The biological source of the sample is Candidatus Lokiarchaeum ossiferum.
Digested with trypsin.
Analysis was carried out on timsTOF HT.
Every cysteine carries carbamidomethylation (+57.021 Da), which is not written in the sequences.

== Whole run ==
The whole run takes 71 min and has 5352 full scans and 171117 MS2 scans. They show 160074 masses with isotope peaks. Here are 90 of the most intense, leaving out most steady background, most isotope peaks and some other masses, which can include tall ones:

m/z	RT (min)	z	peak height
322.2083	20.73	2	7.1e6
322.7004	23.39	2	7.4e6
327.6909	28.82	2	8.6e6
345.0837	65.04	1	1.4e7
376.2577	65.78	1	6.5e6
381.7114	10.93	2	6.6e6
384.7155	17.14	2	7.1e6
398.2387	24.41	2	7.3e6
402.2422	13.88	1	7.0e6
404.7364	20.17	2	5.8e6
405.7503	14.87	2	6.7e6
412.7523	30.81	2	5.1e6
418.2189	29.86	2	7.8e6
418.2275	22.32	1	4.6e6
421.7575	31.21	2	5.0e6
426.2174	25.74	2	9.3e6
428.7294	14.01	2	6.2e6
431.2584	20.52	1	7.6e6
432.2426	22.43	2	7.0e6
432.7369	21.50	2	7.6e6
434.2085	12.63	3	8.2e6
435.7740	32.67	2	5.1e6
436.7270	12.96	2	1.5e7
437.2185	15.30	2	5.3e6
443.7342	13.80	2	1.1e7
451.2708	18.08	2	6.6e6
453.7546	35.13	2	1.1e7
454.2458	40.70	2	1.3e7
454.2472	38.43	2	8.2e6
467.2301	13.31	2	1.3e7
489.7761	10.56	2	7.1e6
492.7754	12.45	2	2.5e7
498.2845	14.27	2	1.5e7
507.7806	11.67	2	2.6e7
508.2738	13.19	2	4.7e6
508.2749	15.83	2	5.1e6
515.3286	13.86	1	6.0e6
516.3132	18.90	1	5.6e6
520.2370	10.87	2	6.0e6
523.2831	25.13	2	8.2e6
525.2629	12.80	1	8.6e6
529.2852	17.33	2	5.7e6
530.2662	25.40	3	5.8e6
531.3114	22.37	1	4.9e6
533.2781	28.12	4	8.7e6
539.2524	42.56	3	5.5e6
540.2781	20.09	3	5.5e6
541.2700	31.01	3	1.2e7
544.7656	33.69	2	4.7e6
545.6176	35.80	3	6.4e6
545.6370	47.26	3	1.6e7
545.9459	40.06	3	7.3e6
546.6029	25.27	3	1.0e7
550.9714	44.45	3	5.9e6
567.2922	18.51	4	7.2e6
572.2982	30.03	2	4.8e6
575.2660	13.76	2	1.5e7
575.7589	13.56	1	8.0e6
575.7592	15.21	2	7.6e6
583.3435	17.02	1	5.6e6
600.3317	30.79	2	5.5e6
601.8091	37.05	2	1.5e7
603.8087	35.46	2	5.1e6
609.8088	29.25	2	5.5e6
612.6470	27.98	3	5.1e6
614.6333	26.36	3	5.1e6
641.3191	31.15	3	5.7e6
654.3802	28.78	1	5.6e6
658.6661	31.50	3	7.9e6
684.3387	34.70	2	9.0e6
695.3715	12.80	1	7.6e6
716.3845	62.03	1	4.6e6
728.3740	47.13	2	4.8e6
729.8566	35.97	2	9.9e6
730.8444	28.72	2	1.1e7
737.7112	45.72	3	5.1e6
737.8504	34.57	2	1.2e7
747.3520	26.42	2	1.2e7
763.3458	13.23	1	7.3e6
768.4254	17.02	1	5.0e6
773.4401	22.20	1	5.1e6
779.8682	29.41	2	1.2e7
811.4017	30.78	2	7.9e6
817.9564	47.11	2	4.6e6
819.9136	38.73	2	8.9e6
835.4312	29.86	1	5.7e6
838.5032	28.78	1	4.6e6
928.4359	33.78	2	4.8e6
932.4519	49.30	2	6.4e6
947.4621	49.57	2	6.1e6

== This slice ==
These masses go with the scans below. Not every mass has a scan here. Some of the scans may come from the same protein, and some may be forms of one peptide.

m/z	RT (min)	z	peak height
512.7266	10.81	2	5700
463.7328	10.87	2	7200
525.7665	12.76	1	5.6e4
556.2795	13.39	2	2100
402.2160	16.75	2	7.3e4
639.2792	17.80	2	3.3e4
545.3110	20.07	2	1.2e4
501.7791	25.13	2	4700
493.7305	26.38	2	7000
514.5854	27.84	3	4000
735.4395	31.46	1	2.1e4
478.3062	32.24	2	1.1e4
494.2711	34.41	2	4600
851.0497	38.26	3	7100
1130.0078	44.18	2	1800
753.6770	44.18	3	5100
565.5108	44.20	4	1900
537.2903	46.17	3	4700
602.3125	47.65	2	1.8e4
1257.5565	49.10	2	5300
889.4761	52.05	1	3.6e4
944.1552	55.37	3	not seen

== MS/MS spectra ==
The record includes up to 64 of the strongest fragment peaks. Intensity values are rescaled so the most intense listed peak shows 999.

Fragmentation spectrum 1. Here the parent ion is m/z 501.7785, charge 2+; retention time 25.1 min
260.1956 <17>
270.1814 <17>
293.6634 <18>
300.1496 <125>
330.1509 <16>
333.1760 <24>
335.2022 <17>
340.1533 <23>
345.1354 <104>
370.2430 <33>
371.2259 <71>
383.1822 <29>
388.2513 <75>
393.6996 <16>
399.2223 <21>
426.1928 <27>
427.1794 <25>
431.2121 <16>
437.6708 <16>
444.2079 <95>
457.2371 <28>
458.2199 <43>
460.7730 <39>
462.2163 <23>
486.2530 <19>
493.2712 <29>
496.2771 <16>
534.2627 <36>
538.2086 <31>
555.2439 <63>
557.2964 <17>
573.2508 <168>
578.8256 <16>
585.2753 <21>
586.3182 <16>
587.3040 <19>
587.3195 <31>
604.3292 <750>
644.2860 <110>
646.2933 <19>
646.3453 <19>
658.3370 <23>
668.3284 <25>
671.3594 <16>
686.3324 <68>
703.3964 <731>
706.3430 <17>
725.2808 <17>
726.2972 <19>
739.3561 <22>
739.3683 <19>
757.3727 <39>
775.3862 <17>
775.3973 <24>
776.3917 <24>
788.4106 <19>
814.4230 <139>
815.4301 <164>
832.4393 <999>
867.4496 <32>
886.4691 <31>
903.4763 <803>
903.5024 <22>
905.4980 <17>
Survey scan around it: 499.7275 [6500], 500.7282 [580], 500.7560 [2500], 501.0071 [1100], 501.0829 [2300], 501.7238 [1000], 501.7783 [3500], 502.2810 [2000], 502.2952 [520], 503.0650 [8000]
Ion assignments: 260.20 (y2 +IK), 388.25 (y3 +Q), 604.33 (y5 +TD), 703.40 (y6 +V), 832.44 (y7 +E), 903.48 (y8 +A), 399.22 (b4), 370.24 (y3-H2O), 371.23 (y3-NH3), 486.25 (y4-NH3), 586.32 (y5-H2O), 587.30 (y5-NH3), 293.66 (y5-H2O 2+), 814.42 (y7-H2O), 444.21 (VTDQ internal), 458.22 (TDQI internal)
Putative peptide: VAEVTDQIK
Reliability: 99%
Not ruled out: none in contention
Source protein: Chromosome partition protein Smc (NEF87_002546, A0ABY6HUL0)

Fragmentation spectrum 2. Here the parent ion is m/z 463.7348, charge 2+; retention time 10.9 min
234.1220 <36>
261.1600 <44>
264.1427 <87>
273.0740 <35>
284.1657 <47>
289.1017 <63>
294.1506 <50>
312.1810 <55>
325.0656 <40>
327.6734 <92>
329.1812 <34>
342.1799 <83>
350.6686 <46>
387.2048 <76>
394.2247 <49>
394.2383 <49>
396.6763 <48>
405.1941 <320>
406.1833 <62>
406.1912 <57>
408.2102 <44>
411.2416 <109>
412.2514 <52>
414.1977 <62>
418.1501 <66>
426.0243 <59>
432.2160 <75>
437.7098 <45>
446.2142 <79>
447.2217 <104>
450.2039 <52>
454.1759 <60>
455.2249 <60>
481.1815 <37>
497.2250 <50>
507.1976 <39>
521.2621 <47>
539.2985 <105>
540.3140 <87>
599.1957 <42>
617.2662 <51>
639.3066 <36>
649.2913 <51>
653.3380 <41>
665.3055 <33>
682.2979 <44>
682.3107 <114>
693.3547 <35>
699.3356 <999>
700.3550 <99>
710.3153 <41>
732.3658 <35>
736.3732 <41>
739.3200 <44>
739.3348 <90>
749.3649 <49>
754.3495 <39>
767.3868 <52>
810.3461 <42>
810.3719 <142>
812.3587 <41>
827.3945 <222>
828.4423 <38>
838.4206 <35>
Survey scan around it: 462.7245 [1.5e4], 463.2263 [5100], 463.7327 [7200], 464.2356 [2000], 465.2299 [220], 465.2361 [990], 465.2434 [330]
Ion assignments: 312.18 (y2 +HR), 411.24 (y3 +V), 539.30 (y4 +Q), 699.34 (y5 +C), 827.39 (y6 +Q), 414.20 (y6 2+), 394.22 (y3-NH3), 682.31 (y5-NH3), 810.37 (y6-NH3), 455.22 (parent-NH3 2+)
Putative peptide: VQCQVHR
Reliability: 99%
Not ruled out: none in contention
Source protein: Proteasome subunit alpha (NEF87_003031, A0ABY6HTK3)

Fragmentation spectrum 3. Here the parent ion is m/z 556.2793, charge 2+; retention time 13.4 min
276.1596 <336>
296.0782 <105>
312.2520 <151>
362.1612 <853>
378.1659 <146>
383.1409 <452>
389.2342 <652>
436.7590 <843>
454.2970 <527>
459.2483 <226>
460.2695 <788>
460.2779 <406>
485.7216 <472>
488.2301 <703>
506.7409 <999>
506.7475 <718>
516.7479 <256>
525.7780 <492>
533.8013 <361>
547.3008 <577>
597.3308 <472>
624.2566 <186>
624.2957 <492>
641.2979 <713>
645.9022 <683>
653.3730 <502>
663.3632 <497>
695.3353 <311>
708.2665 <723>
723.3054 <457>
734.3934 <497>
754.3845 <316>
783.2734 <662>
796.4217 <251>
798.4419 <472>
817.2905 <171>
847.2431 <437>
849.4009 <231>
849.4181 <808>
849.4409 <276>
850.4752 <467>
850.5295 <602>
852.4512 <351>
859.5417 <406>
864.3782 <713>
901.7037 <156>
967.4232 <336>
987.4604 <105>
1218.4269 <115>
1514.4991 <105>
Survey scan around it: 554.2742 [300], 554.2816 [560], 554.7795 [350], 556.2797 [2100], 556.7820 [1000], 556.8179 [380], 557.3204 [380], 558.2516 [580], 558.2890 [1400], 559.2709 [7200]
Ion assignments: 276.16 (y2 +EK), 389.23 (y3 +I), 460.28 (y4 +A), 597.33 (y5 +H), 734.39 (y6 +H), 849.42 (y7 +D), 506.75 (y8 2+ +Y), 378.17 (b3 +VYD), 362.16 (b6 2+ +HHA), 459.25 (HHAI internal)
Putative peptide: VYDHHAIEK
Reliability: 98%
Not ruled out: none in contention
Source protein: Valine--tRNA ligase (NEF87_001829, A0ABY6HSJ9)

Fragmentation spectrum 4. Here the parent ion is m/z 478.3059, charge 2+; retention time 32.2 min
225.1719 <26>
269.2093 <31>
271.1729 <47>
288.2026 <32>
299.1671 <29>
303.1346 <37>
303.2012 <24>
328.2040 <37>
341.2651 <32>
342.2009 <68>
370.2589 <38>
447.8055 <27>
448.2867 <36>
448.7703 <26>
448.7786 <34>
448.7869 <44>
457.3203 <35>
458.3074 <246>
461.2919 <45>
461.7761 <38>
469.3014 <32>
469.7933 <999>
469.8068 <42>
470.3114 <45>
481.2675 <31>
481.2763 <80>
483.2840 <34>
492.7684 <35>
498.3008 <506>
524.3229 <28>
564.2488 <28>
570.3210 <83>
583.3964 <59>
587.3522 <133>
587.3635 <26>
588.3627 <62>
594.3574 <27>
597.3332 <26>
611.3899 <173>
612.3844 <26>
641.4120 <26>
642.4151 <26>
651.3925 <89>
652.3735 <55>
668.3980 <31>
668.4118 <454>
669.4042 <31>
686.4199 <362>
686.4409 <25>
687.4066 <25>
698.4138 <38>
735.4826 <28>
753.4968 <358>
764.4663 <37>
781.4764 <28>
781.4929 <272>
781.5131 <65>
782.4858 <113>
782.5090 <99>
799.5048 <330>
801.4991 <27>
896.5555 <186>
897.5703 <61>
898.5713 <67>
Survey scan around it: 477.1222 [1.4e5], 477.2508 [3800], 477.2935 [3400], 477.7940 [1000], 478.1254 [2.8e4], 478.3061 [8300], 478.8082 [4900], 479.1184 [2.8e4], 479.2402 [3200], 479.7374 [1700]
Ion assignments: 288.20 (y2 +LR), 458.31 (y4 +IG), 587.35 (y5 +E), 686.42 (y6 +V), 799.50 (y7 +I), 498.30 (b4), 611.39 (b5 +I), 668.41 (b6 +G), 781.49 (b7 +L), 271.17 (y2-NH3), 570.32 (y5-NH3), 782.49 (y7-NH3), 481.28 (b4-NH3), 594.36 (b5-NH3), 764.47 (b7-NH3), 341.27 (a3), 470.31 (a4), 583.40 (a5), 753.50 (a7), 469.30 (parent-H2O 2+), 469.79 (parent-NH3 2+), 342.20 (IVE internal)
Putative peptide: RIVEIGLR
Reliability: 99%
Not ruled out: none in contention
Source protein: Chromosome partition protein Smc (NEF87_002546, A0ABY6HUL0)

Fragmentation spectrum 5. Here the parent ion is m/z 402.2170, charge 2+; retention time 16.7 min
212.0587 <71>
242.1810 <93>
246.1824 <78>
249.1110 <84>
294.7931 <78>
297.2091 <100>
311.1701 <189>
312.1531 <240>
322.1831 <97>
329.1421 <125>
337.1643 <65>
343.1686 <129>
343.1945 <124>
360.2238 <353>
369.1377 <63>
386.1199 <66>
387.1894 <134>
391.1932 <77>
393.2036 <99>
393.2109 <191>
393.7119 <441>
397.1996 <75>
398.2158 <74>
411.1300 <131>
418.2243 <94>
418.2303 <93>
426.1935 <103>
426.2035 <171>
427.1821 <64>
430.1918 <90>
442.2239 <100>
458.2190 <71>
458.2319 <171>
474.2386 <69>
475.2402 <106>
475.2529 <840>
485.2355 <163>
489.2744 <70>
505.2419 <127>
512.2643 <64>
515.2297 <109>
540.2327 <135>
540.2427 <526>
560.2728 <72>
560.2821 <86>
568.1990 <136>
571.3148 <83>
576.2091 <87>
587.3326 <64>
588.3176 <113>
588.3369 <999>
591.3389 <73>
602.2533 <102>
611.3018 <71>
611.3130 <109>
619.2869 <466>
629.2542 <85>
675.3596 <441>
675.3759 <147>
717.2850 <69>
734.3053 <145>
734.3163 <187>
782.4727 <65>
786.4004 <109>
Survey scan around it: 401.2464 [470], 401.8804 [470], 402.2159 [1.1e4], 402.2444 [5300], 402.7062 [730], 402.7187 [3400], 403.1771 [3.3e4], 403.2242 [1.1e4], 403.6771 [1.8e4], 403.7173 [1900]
Ion assignments: no assignments
Putative peptide: none found

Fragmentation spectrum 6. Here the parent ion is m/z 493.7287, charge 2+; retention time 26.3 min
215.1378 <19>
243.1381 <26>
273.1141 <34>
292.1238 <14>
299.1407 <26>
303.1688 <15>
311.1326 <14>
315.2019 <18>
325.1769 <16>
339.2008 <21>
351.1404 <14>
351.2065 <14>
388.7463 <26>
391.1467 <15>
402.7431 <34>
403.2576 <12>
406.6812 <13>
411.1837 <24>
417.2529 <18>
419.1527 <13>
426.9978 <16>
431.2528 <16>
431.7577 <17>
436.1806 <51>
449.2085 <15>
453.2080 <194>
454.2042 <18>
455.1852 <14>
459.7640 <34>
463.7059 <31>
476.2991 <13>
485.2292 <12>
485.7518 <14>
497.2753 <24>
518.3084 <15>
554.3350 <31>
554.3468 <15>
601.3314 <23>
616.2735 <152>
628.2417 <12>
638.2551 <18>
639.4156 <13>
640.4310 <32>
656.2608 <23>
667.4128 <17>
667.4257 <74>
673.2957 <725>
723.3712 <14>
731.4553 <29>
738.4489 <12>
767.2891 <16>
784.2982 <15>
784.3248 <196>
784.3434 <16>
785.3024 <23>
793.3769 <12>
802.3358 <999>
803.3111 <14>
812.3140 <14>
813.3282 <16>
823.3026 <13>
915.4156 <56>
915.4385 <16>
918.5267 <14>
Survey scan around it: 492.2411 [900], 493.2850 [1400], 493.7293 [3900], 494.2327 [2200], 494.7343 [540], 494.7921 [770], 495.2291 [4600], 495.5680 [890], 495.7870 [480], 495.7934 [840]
Ion assignments: 453.21 (y3 +YDR), 616.27 (y4 +Y), 673.30 (y5 +G), 802.34 (y6 +E), 915.42 (y7 +L), 273.11 (y2-NH3), 436.18 (y3-NH3), 656.26 (y5-NH3), 784.32 (y6-H2O), 785.30 (y6-NH3), 449.21 (y7-H2O 2+)
Putative peptide: ALEGYYDR
Reliability: 99%
Not ruled out: none in contention
Source protein: Chromosome partition protein Smc (NEF87_002546, A0ABY6HUL0)

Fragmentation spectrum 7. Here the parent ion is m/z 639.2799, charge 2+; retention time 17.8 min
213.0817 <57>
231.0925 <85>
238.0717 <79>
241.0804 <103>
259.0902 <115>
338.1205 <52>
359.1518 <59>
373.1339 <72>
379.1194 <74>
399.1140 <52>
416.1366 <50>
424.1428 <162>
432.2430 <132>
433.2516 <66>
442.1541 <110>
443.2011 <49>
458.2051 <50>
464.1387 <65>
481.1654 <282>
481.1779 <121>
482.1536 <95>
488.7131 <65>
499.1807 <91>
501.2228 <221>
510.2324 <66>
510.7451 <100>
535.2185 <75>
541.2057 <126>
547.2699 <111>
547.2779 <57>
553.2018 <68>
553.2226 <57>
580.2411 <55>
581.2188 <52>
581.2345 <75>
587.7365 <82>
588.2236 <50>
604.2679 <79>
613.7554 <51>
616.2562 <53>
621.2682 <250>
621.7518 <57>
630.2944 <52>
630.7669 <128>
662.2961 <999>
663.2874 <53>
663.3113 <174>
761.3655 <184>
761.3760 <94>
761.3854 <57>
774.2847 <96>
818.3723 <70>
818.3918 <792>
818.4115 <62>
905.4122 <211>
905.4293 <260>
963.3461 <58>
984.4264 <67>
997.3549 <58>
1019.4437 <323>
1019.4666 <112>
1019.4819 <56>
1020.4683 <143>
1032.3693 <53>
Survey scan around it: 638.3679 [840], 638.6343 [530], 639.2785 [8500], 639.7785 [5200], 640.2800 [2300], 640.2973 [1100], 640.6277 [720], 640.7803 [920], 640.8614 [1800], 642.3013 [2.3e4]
Ion assignments: 432.24 (y4), 547.27 (y5 +D), 662.30 (y6 +D), 761.37 (y7 +V), 818.39 (y8 +G), 905.43 (y9 +S), 1019.47 (y10 +N), 510.23 (y10 2+), 259.09 (b2 +EE), 373.13 (b3 +N), 616.26 (b6 +SGV), 1032.37 (b10), 501.22 (y10-H2O 2+), 241.08 (b2-H2O), 442.15 (b4-H2O), 499.18 (b5-H2O), 630.77 (parent-NH3 2+), 359.15 (SGVD internal), 1020.47 (y10 iso1)
Putative peptide: EENSGVDDADVK
Reliability: 99%
Not ruled out: none in contention
Source protein: Chromosome partition protein Smc (NEF87_002546, A0ABY6HUL0)

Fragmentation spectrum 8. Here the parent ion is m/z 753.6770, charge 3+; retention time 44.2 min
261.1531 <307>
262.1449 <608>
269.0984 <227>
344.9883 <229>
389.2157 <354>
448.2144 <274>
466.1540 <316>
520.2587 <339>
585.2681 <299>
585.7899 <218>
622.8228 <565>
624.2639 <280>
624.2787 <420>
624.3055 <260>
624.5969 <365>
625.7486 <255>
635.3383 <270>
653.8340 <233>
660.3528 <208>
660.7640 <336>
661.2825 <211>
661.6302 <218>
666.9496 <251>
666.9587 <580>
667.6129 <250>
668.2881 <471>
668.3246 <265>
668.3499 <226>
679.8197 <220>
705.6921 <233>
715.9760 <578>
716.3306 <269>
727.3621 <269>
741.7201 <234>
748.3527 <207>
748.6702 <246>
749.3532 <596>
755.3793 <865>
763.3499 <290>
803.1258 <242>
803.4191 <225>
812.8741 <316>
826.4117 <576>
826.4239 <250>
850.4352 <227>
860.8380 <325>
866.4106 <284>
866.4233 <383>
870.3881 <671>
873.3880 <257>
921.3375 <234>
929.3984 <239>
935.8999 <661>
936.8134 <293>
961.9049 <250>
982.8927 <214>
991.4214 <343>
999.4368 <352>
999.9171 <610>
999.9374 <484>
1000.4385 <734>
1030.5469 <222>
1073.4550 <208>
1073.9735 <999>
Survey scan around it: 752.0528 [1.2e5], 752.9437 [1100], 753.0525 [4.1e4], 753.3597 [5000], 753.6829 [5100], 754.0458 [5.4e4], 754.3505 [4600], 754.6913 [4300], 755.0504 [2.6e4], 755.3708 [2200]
Ion assignments: 448.21 (y4), 585.27 (y5 +H), 755.38 (y7 +GL), 826.41 (y8 +A), 585.79 (y11 2+ +CAI), 679.82 (y13 2+ +MG), 748.35 (y14 2+ +H), 812.87 (y15 2+ +E), 870.39 (y16 2+ +D), 935.90 (y17 2+ +M), 999.94 (y18 2+ +Q), 666.96 (y18 3+), 1073.46 (y19 2+ +F), 715.98 (y19 3+), 389.22 (b3 +IFQ), 520.26 (b4 +M), 660.76 (b11 2+), 999.44 (b18 2+), 991.42 (y18-NH3 2+), 1000.44 (y18 2+ iso1)
Putative peptide: IFQMDEHMGCAIAGLHADSR
Reliability: 99%
Not ruled out: none in contention
Source protein: Proteasome subunit alpha (NEF87_003031, A0ABY6HTK3)

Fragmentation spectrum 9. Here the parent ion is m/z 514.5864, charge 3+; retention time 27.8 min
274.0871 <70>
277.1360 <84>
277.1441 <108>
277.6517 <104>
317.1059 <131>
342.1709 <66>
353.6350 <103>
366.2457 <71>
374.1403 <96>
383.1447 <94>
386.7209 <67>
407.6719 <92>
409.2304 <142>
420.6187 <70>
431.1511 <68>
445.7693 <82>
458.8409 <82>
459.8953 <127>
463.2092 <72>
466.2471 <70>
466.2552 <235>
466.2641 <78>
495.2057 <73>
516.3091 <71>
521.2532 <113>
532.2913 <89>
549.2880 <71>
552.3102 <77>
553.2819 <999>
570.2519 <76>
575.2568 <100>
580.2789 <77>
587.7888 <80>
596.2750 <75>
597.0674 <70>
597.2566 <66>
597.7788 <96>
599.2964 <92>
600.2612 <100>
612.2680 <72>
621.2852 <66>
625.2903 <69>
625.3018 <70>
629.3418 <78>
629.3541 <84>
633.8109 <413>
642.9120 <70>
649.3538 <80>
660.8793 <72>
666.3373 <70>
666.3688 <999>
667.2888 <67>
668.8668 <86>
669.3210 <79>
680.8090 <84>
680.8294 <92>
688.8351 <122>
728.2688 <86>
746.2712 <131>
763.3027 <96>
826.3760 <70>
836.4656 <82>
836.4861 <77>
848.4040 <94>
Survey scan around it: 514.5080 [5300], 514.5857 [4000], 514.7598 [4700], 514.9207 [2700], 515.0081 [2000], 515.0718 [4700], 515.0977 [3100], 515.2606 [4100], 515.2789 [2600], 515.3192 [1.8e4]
Ion assignments: 409.23 (y3 +PHR), 466.26 (y4 +G), 553.28 (y5 +S), 277.14 (y5 2+), 666.37 (y6 +I), 836.47 (y8 +GL), 633.81 (y12 2+), 763.30 (b7), 649.35 (y6-NH3), 625.30 (y12-NH3 2+), 688.84 (y13-H2O 2+), 746.27 (b7-NH3), 317.11 (SND internal), 431.15 (SNDN internal)
Putative peptide: FQSNDNGLISGPHR
Reliability: 99%
Not ruled out: none in contention
Source protein: GTP-binding protein (NEF87_002556, A0ABY6HRY1)

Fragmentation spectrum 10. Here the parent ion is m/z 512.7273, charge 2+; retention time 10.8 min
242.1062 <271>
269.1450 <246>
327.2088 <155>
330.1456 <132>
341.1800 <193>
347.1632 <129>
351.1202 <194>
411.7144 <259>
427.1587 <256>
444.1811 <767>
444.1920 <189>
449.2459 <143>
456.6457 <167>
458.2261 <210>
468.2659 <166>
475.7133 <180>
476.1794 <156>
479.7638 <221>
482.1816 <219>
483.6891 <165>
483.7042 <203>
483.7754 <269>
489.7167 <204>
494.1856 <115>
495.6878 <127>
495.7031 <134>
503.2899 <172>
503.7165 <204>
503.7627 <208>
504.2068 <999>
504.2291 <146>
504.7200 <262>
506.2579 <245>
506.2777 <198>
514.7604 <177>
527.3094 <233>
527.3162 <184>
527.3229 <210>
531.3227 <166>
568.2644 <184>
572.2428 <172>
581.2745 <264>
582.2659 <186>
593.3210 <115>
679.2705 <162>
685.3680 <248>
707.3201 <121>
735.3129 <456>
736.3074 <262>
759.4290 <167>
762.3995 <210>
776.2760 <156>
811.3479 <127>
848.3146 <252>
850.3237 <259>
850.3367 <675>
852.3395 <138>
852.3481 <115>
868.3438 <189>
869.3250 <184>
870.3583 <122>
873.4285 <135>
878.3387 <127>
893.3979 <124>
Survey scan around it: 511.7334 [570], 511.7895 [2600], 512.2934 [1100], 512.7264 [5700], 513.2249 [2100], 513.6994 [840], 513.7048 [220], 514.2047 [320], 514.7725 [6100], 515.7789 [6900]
Ion assignments: 581.27 (y5), 868.34 (y8 +GDD), 444.18 (b4), 572.24 (b6 +AG), 735.31 (b7 +Y), 850.34 (b8 +D), 679.27 (y6-NH3), 427.16 (b4-NH3), 503.72 (parent-H2O 2+), 504.21 (parent-NH3 2+)
Putative peptide: RGDDAGYDR
Reliability: 95%
Not ruled out: none in contention
Source protein: Proteasome subunit alpha (NEF87_003031, A0ABY6HTK3)

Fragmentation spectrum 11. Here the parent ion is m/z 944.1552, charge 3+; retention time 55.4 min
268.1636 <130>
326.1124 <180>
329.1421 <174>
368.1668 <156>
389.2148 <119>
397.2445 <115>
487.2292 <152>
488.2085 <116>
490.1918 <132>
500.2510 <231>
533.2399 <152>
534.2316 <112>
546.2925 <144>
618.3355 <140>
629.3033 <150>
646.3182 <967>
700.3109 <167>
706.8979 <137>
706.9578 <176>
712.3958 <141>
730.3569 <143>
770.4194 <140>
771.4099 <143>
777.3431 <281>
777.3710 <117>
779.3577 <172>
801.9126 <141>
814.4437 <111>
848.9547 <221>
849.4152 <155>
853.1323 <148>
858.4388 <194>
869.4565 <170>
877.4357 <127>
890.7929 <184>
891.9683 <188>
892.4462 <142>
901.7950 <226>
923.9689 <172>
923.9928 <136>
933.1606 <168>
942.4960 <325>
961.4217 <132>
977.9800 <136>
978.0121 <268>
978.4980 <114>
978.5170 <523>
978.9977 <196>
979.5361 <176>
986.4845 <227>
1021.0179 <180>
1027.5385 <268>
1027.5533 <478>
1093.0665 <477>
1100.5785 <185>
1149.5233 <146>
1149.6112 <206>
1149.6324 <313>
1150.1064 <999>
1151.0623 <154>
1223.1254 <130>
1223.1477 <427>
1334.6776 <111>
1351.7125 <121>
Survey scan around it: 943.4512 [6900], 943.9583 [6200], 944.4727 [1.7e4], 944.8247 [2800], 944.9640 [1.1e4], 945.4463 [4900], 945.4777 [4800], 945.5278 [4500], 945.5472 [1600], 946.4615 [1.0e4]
Ion assignments: 814.44 (y8), 986.48 (y10 +GD), 770.42 (y15 2+), 891.97 (y17 2+ +SR), 942.50 (y18 2+ +T), 978.01 (y19 2+ +A), 1027.55 (y20 2+ +V), 1093.07 (y21 2+ +M), 1149.61 (y22 2+ +I), 1223.15 (y23 2+ +F), 1351.71 (y25 2+ +EQ), 533.24 (b5), 646.32 (b6 +I), 777.37 (b7 +M), 629.30 (b6-NH3), 978.52 (y19 2+ iso1)
Putative peptide: GAEQFIMVATSRPETLLGDSAIATHSK
Reliability: 90%
Not ruled out: none in contention
Source protein: Valine--tRNA ligase (NEF87_001829, A0ABY6HSJ9)

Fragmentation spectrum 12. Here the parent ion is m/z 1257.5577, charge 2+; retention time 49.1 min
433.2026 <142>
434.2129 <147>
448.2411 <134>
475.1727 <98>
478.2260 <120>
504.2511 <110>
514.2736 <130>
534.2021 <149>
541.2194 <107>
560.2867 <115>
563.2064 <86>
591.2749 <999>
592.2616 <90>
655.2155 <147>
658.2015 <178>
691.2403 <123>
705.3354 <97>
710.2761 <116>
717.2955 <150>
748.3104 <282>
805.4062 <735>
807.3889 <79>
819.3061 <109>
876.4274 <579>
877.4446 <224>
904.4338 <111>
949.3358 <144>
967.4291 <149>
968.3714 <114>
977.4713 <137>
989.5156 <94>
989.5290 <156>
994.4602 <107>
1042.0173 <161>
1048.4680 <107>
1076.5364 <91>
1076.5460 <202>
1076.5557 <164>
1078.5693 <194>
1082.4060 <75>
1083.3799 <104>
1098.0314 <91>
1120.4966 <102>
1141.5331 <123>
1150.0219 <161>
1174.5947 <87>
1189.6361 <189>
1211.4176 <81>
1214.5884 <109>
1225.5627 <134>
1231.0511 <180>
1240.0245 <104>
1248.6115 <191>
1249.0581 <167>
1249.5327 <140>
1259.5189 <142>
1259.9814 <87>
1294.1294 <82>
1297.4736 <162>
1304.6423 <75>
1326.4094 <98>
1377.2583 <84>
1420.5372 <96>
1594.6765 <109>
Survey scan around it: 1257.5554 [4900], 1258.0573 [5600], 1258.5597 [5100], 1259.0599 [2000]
Ion assignments: 433.20 (y3 +EER), 504.25 (y4 +A), 591.27 (y5 +S), 805.41 (y7 +TI), 876.43 (y8 +A), 989.53 (y9 +I), 1076.56 (y10 +S), 1189.64 (y11 +L), 691.24 (b6), 1211.42 (b10), 949.34 (b8-H2O), 1420.54 (b12-H2O), 1249.06 (parent-NH3 2+)
Putative peptide: ESTDEEFEDENLSIATISAEER
Reliability: 90%
Not ruled out: none in contention
Source protein: Proteasome subunit alpha (NEF87_003031, A0ABY6HTK3)

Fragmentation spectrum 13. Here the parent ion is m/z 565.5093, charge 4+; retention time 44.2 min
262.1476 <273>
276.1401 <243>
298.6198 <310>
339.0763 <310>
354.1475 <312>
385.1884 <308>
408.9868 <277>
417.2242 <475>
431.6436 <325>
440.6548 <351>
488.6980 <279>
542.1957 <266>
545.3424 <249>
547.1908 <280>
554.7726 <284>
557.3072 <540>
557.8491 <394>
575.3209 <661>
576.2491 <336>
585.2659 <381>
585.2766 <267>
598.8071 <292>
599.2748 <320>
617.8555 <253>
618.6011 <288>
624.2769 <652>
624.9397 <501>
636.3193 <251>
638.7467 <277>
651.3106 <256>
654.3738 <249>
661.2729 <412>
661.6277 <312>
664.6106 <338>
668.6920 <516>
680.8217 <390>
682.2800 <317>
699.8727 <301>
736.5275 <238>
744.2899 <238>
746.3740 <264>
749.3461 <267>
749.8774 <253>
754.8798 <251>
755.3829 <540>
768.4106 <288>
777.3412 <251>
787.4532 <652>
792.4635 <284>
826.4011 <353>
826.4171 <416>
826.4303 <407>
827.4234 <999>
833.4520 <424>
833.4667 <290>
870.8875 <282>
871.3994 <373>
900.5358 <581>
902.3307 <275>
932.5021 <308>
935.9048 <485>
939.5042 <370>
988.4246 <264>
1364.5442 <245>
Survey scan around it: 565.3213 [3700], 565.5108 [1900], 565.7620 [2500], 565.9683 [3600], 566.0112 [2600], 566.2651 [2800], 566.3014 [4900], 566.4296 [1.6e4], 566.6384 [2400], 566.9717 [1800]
Same neutral mass as scan 8, at another charge and at about the same time. Shared peaks include that scan's y5, y7, y8 and y17 2+.
Ion assignments: 262.15 (y2 +SR), 585.28 (y5 +HAD), 755.38 (y7 +GL), 826.42 (y8 +A), 276.14 (y8 3+), 939.50 (y9 +I), 935.90 (y17 2+), 624.28 (y17 3+)
Putative peptide: IFQMDEHMGCAIAGLHADSR
Reliability: 90%
Not ruled out: none in contention
Source protein: Proteasome subunit alpha (NEF87_003031, A0ABY6HTK3)

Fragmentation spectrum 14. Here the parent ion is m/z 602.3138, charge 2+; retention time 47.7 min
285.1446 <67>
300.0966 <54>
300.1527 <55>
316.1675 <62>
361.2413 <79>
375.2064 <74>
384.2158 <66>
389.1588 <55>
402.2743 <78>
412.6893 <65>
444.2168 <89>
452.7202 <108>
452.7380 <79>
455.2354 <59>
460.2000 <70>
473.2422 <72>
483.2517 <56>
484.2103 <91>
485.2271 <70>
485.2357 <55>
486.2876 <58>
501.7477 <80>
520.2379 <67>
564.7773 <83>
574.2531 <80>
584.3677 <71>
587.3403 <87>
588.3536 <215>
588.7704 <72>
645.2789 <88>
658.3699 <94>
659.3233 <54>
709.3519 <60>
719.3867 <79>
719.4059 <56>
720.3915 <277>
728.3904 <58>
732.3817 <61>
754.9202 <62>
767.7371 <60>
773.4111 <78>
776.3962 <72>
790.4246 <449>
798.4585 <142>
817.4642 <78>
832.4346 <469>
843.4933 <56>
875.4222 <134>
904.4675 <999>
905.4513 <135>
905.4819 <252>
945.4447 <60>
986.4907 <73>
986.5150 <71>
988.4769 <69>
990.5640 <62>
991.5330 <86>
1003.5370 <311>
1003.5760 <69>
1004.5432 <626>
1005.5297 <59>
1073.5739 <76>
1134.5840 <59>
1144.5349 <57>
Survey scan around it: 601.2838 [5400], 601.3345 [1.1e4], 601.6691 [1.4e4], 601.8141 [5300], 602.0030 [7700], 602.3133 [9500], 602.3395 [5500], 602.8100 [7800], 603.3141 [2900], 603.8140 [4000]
Ion assignments: 402.27 (y4), 588.35 (y5 +W), 719.39 (y6 +M), 790.42 (y7 +A), 904.47 (y8 +N), 452.74 (y8 2+), 1003.54 (y9 +V), 300.15 (b3 +AEV), 485.24 (b5 +NA), 773.41 (y7-NH3), 986.52 (y9-NH3), 460.20 (AMWA internal)
Putative peptide: AEVNAMWAALK
Reliability: 99%
Not ruled out: none in contention
Source protein: Chromosome partition protein Smc (NEF87_002546, A0ABY6HUL0)

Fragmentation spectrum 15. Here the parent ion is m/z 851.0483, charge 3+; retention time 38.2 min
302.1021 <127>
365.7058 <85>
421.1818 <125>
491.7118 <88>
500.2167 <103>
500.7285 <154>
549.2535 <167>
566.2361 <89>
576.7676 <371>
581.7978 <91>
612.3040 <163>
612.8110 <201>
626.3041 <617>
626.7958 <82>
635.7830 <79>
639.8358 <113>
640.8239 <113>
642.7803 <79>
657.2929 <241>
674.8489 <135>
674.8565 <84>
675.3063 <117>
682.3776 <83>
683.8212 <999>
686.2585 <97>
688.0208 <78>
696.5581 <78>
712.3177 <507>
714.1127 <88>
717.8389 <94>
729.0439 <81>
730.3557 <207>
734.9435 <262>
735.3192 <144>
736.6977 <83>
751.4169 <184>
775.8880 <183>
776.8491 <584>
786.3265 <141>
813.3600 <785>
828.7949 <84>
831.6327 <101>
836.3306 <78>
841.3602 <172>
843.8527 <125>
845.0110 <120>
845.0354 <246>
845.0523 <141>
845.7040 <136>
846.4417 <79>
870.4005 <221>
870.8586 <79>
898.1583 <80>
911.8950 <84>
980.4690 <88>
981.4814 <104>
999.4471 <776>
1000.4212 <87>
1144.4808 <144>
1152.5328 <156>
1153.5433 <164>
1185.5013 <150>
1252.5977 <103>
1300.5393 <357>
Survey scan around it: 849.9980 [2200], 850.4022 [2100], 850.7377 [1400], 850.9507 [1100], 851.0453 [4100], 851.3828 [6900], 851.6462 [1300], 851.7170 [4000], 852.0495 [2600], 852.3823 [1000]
Ion assignments: no assignments
Putative peptide: unassigned

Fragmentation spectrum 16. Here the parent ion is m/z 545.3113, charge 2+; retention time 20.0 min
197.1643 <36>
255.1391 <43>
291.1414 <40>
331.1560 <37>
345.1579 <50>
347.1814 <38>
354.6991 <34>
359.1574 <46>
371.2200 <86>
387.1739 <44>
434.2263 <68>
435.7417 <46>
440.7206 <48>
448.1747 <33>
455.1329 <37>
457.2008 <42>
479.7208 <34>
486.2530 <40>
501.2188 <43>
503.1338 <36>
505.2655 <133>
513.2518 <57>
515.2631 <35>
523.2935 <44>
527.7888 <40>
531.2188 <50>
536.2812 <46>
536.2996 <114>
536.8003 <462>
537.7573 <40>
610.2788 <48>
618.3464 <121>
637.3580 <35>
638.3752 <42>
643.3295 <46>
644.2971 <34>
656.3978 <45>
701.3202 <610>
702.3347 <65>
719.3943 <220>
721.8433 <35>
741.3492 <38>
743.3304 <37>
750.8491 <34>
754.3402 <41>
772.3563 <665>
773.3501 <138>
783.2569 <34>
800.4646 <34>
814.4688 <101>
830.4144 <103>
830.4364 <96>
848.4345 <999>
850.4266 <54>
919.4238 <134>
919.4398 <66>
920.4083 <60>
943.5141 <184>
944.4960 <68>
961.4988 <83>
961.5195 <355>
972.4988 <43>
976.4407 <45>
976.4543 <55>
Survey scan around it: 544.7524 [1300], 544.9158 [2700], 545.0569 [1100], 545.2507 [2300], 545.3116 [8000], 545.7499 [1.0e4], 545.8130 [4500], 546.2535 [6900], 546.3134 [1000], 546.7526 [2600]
Ion assignments: 434.23 (y4), 505.27 (y5 +A), 618.35 (y6 +I), 719.39 (y7 +T), 848.43 (y8 +E), 961.52 (y9 +I), 656.40 (b6), 814.47 (b8 +SA), 943.51 (b9 +E), 830.44 (y8-H2O), 944.50 (y9-NH3), 536.30 (parent-H2O 2+), 536.80 (parent-NH3 2+), 359.16 (ASAE internal)
Putative peptide: KIETIASAEK
Reliability: 99%
Not ruled out: none in contention
Source protein: Chromosome partition protein Smc (NEF87_002546, A0ABY6HUL0)
Probably mixed in: NGFAGEDQPR (2+, m/z 545.75): 644.30 (y5), 701.32 (y6), 772.36 (y7), 919.42 (y8), 976.45 (y9)

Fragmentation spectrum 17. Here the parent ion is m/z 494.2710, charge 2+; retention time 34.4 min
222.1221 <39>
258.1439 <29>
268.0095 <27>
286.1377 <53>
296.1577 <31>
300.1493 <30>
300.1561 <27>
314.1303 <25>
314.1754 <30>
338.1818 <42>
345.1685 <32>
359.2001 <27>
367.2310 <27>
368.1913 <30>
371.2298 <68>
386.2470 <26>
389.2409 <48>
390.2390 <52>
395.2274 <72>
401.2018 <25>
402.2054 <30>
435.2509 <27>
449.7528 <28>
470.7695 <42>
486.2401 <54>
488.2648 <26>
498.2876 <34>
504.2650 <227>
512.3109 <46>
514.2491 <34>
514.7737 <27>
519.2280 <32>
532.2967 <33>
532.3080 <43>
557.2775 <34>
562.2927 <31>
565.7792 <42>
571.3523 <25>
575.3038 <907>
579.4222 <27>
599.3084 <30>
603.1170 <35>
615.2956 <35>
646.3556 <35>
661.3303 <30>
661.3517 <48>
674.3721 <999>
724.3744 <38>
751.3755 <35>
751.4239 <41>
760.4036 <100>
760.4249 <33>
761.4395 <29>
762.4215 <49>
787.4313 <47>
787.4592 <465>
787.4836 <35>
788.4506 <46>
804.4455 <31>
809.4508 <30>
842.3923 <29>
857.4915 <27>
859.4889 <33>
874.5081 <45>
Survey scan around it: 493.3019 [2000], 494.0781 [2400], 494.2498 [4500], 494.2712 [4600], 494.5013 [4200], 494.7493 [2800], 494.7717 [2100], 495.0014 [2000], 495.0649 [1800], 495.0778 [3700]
Ion assignments: 389.24 (y3 +LEK), 504.27 (y4 +D), 575.30 (y5 +A), 674.37 (y6 +V), 787.46 (y7 +I), 314.18 (b3 +EAI), 599.31 (b6 +VAD), 258.14 (y2-H2O), 371.23 (y3-H2O), 296.16 (b3-H2O), 395.23 (b4-H2O), 300.16 (ADL internal)
Putative peptide: EAIVADLEK
Reliability: 99%
Not ruled out: none in contention
Source protein: Valine--tRNA ligase (NEF87_001829, A0ABY6HSJ9)

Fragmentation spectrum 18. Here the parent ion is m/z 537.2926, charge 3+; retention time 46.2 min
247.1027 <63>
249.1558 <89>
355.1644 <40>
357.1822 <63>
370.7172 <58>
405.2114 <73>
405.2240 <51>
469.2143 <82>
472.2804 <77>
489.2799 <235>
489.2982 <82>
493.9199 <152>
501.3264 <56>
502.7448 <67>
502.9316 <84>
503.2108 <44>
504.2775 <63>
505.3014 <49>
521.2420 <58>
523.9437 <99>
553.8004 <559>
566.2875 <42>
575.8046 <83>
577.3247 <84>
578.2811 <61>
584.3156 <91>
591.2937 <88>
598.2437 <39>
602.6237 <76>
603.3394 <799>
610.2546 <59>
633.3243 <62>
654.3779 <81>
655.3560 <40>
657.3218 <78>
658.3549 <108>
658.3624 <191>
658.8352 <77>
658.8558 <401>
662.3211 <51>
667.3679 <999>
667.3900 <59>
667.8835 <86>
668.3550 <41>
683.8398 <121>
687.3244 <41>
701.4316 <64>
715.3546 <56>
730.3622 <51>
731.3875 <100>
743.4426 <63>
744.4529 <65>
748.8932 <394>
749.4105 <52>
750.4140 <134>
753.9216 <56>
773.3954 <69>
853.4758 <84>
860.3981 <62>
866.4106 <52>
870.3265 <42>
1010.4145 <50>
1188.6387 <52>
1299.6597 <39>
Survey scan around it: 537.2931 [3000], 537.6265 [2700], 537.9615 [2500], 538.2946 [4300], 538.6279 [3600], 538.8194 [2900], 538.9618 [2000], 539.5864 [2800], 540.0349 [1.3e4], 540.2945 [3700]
Ion assignments: 501.33 (y4), 743.44 (y6 +LE), 489.28 (y8 2+ +YA), 553.80 (y9 2+ +E), 603.34 (y10 2+ +V), 667.37 (y11 2+ +Q), 748.89 (y12 2+ +Y), 405.21 (b3 +LYQ), 504.28 (b4 +V), 633.32 (b5 +E), 1188.64 (y10-NH3), 658.36 (y11-H2O 2+), 658.86 (y11-NH3 2+), 249.16 (a2)
Putative peptide: LYQVEYALEAVRR
Reliability: 99%
Not ruled out: none in contention
Source protein: Proteasome subunit alpha (NEF87_003031, A0ABY6HTK3)

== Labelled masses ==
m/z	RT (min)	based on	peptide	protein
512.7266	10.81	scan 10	RGDDAGYDR	Proteasome subunit alpha (A0ABY6HTK3)
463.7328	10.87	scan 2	VQCQVHR	Proteasome subunit alpha (A0ABY6HTK3)
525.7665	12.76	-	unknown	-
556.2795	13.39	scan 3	VYDHHAIEK	Valine--tRNA ligase (A0ABY6HSJ9)
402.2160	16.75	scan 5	unknown	-
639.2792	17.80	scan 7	EENSGVDDADVK	Chromosome partition protein Smc (A0ABY6HUL0)
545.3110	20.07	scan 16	KIETIASAEK	Chromosome partition protein Smc (A0ABY6HUL0)
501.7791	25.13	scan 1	VAEVTDQIK	Chromosome partition protein Smc (A0ABY6HUL0)
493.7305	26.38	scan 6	ALEGYYDR	Chromosome partition protein Smc (A0ABY6HUL0)
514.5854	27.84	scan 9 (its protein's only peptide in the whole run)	FQSNDNGLISGPHR	GTP-binding protein (A0ABY6HRY1) (rests on one peptide)
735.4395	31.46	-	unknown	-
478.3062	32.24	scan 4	RIVEIGLR	Chromosome partition protein Smc (A0ABY6HUL0)
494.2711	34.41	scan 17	EAIVADLEK	Valine--tRNA ligase (A0ABY6HSJ9)
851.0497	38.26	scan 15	unknown	-
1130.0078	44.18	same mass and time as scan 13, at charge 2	IFQMDEHMGCAIAGLHADSR	Proteasome subunit alpha (A0ABY6HTK3)
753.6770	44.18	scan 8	IFQMDEHMGCAIAGLHADSR	Proteasome subunit alpha (A0ABY6HTK3)
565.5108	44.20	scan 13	IFQMDEHMGCAIAGLHADSR	Proteasome subunit alpha (A0ABY6HTK3)
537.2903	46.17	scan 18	LYQVEYALEAVRR	Proteasome subunit alpha (A0ABY6HTK3)
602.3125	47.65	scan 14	AEVNAMWAALK	Chromosome partition protein Smc (A0ABY6HUL0)
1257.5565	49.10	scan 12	ESTDEEFEDENLSIATISAEER	Proteasome subunit alpha (A0ABY6HTK3)
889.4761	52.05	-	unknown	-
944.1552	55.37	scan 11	GAEQFIMVATSRPETLLGDSAIATHSK	Valine--tRNA ligase (A0ABY6HSJ9)

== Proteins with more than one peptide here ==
- Scans 1, 4, 6, 7, 14 and 16: 6 peptides of Chromosome partition protein Smc (NEF87_002546, A0ABY6HUL0). These scans cover residues 29-38, 71-82, 88-104, 135-142 and 189-199 of its 206 residues.
- Scans 2, 8, 10, 12, 13 and 18: 5 peptides of Proteasome subunit alpha (NEF87_003031, A0ABY6HTK3). These scans cover residues 4-12, 23-35, 68-87, 95-101 and 201-222 of its 236 residues.
- Scans 3, 11 and 17: 3 peptides of Valine--tRNA ligase (NEF87_001829, A0ABY6HSJ9). These scans cover residues 8-16, 235-261 and 348-356 of its 917 residues.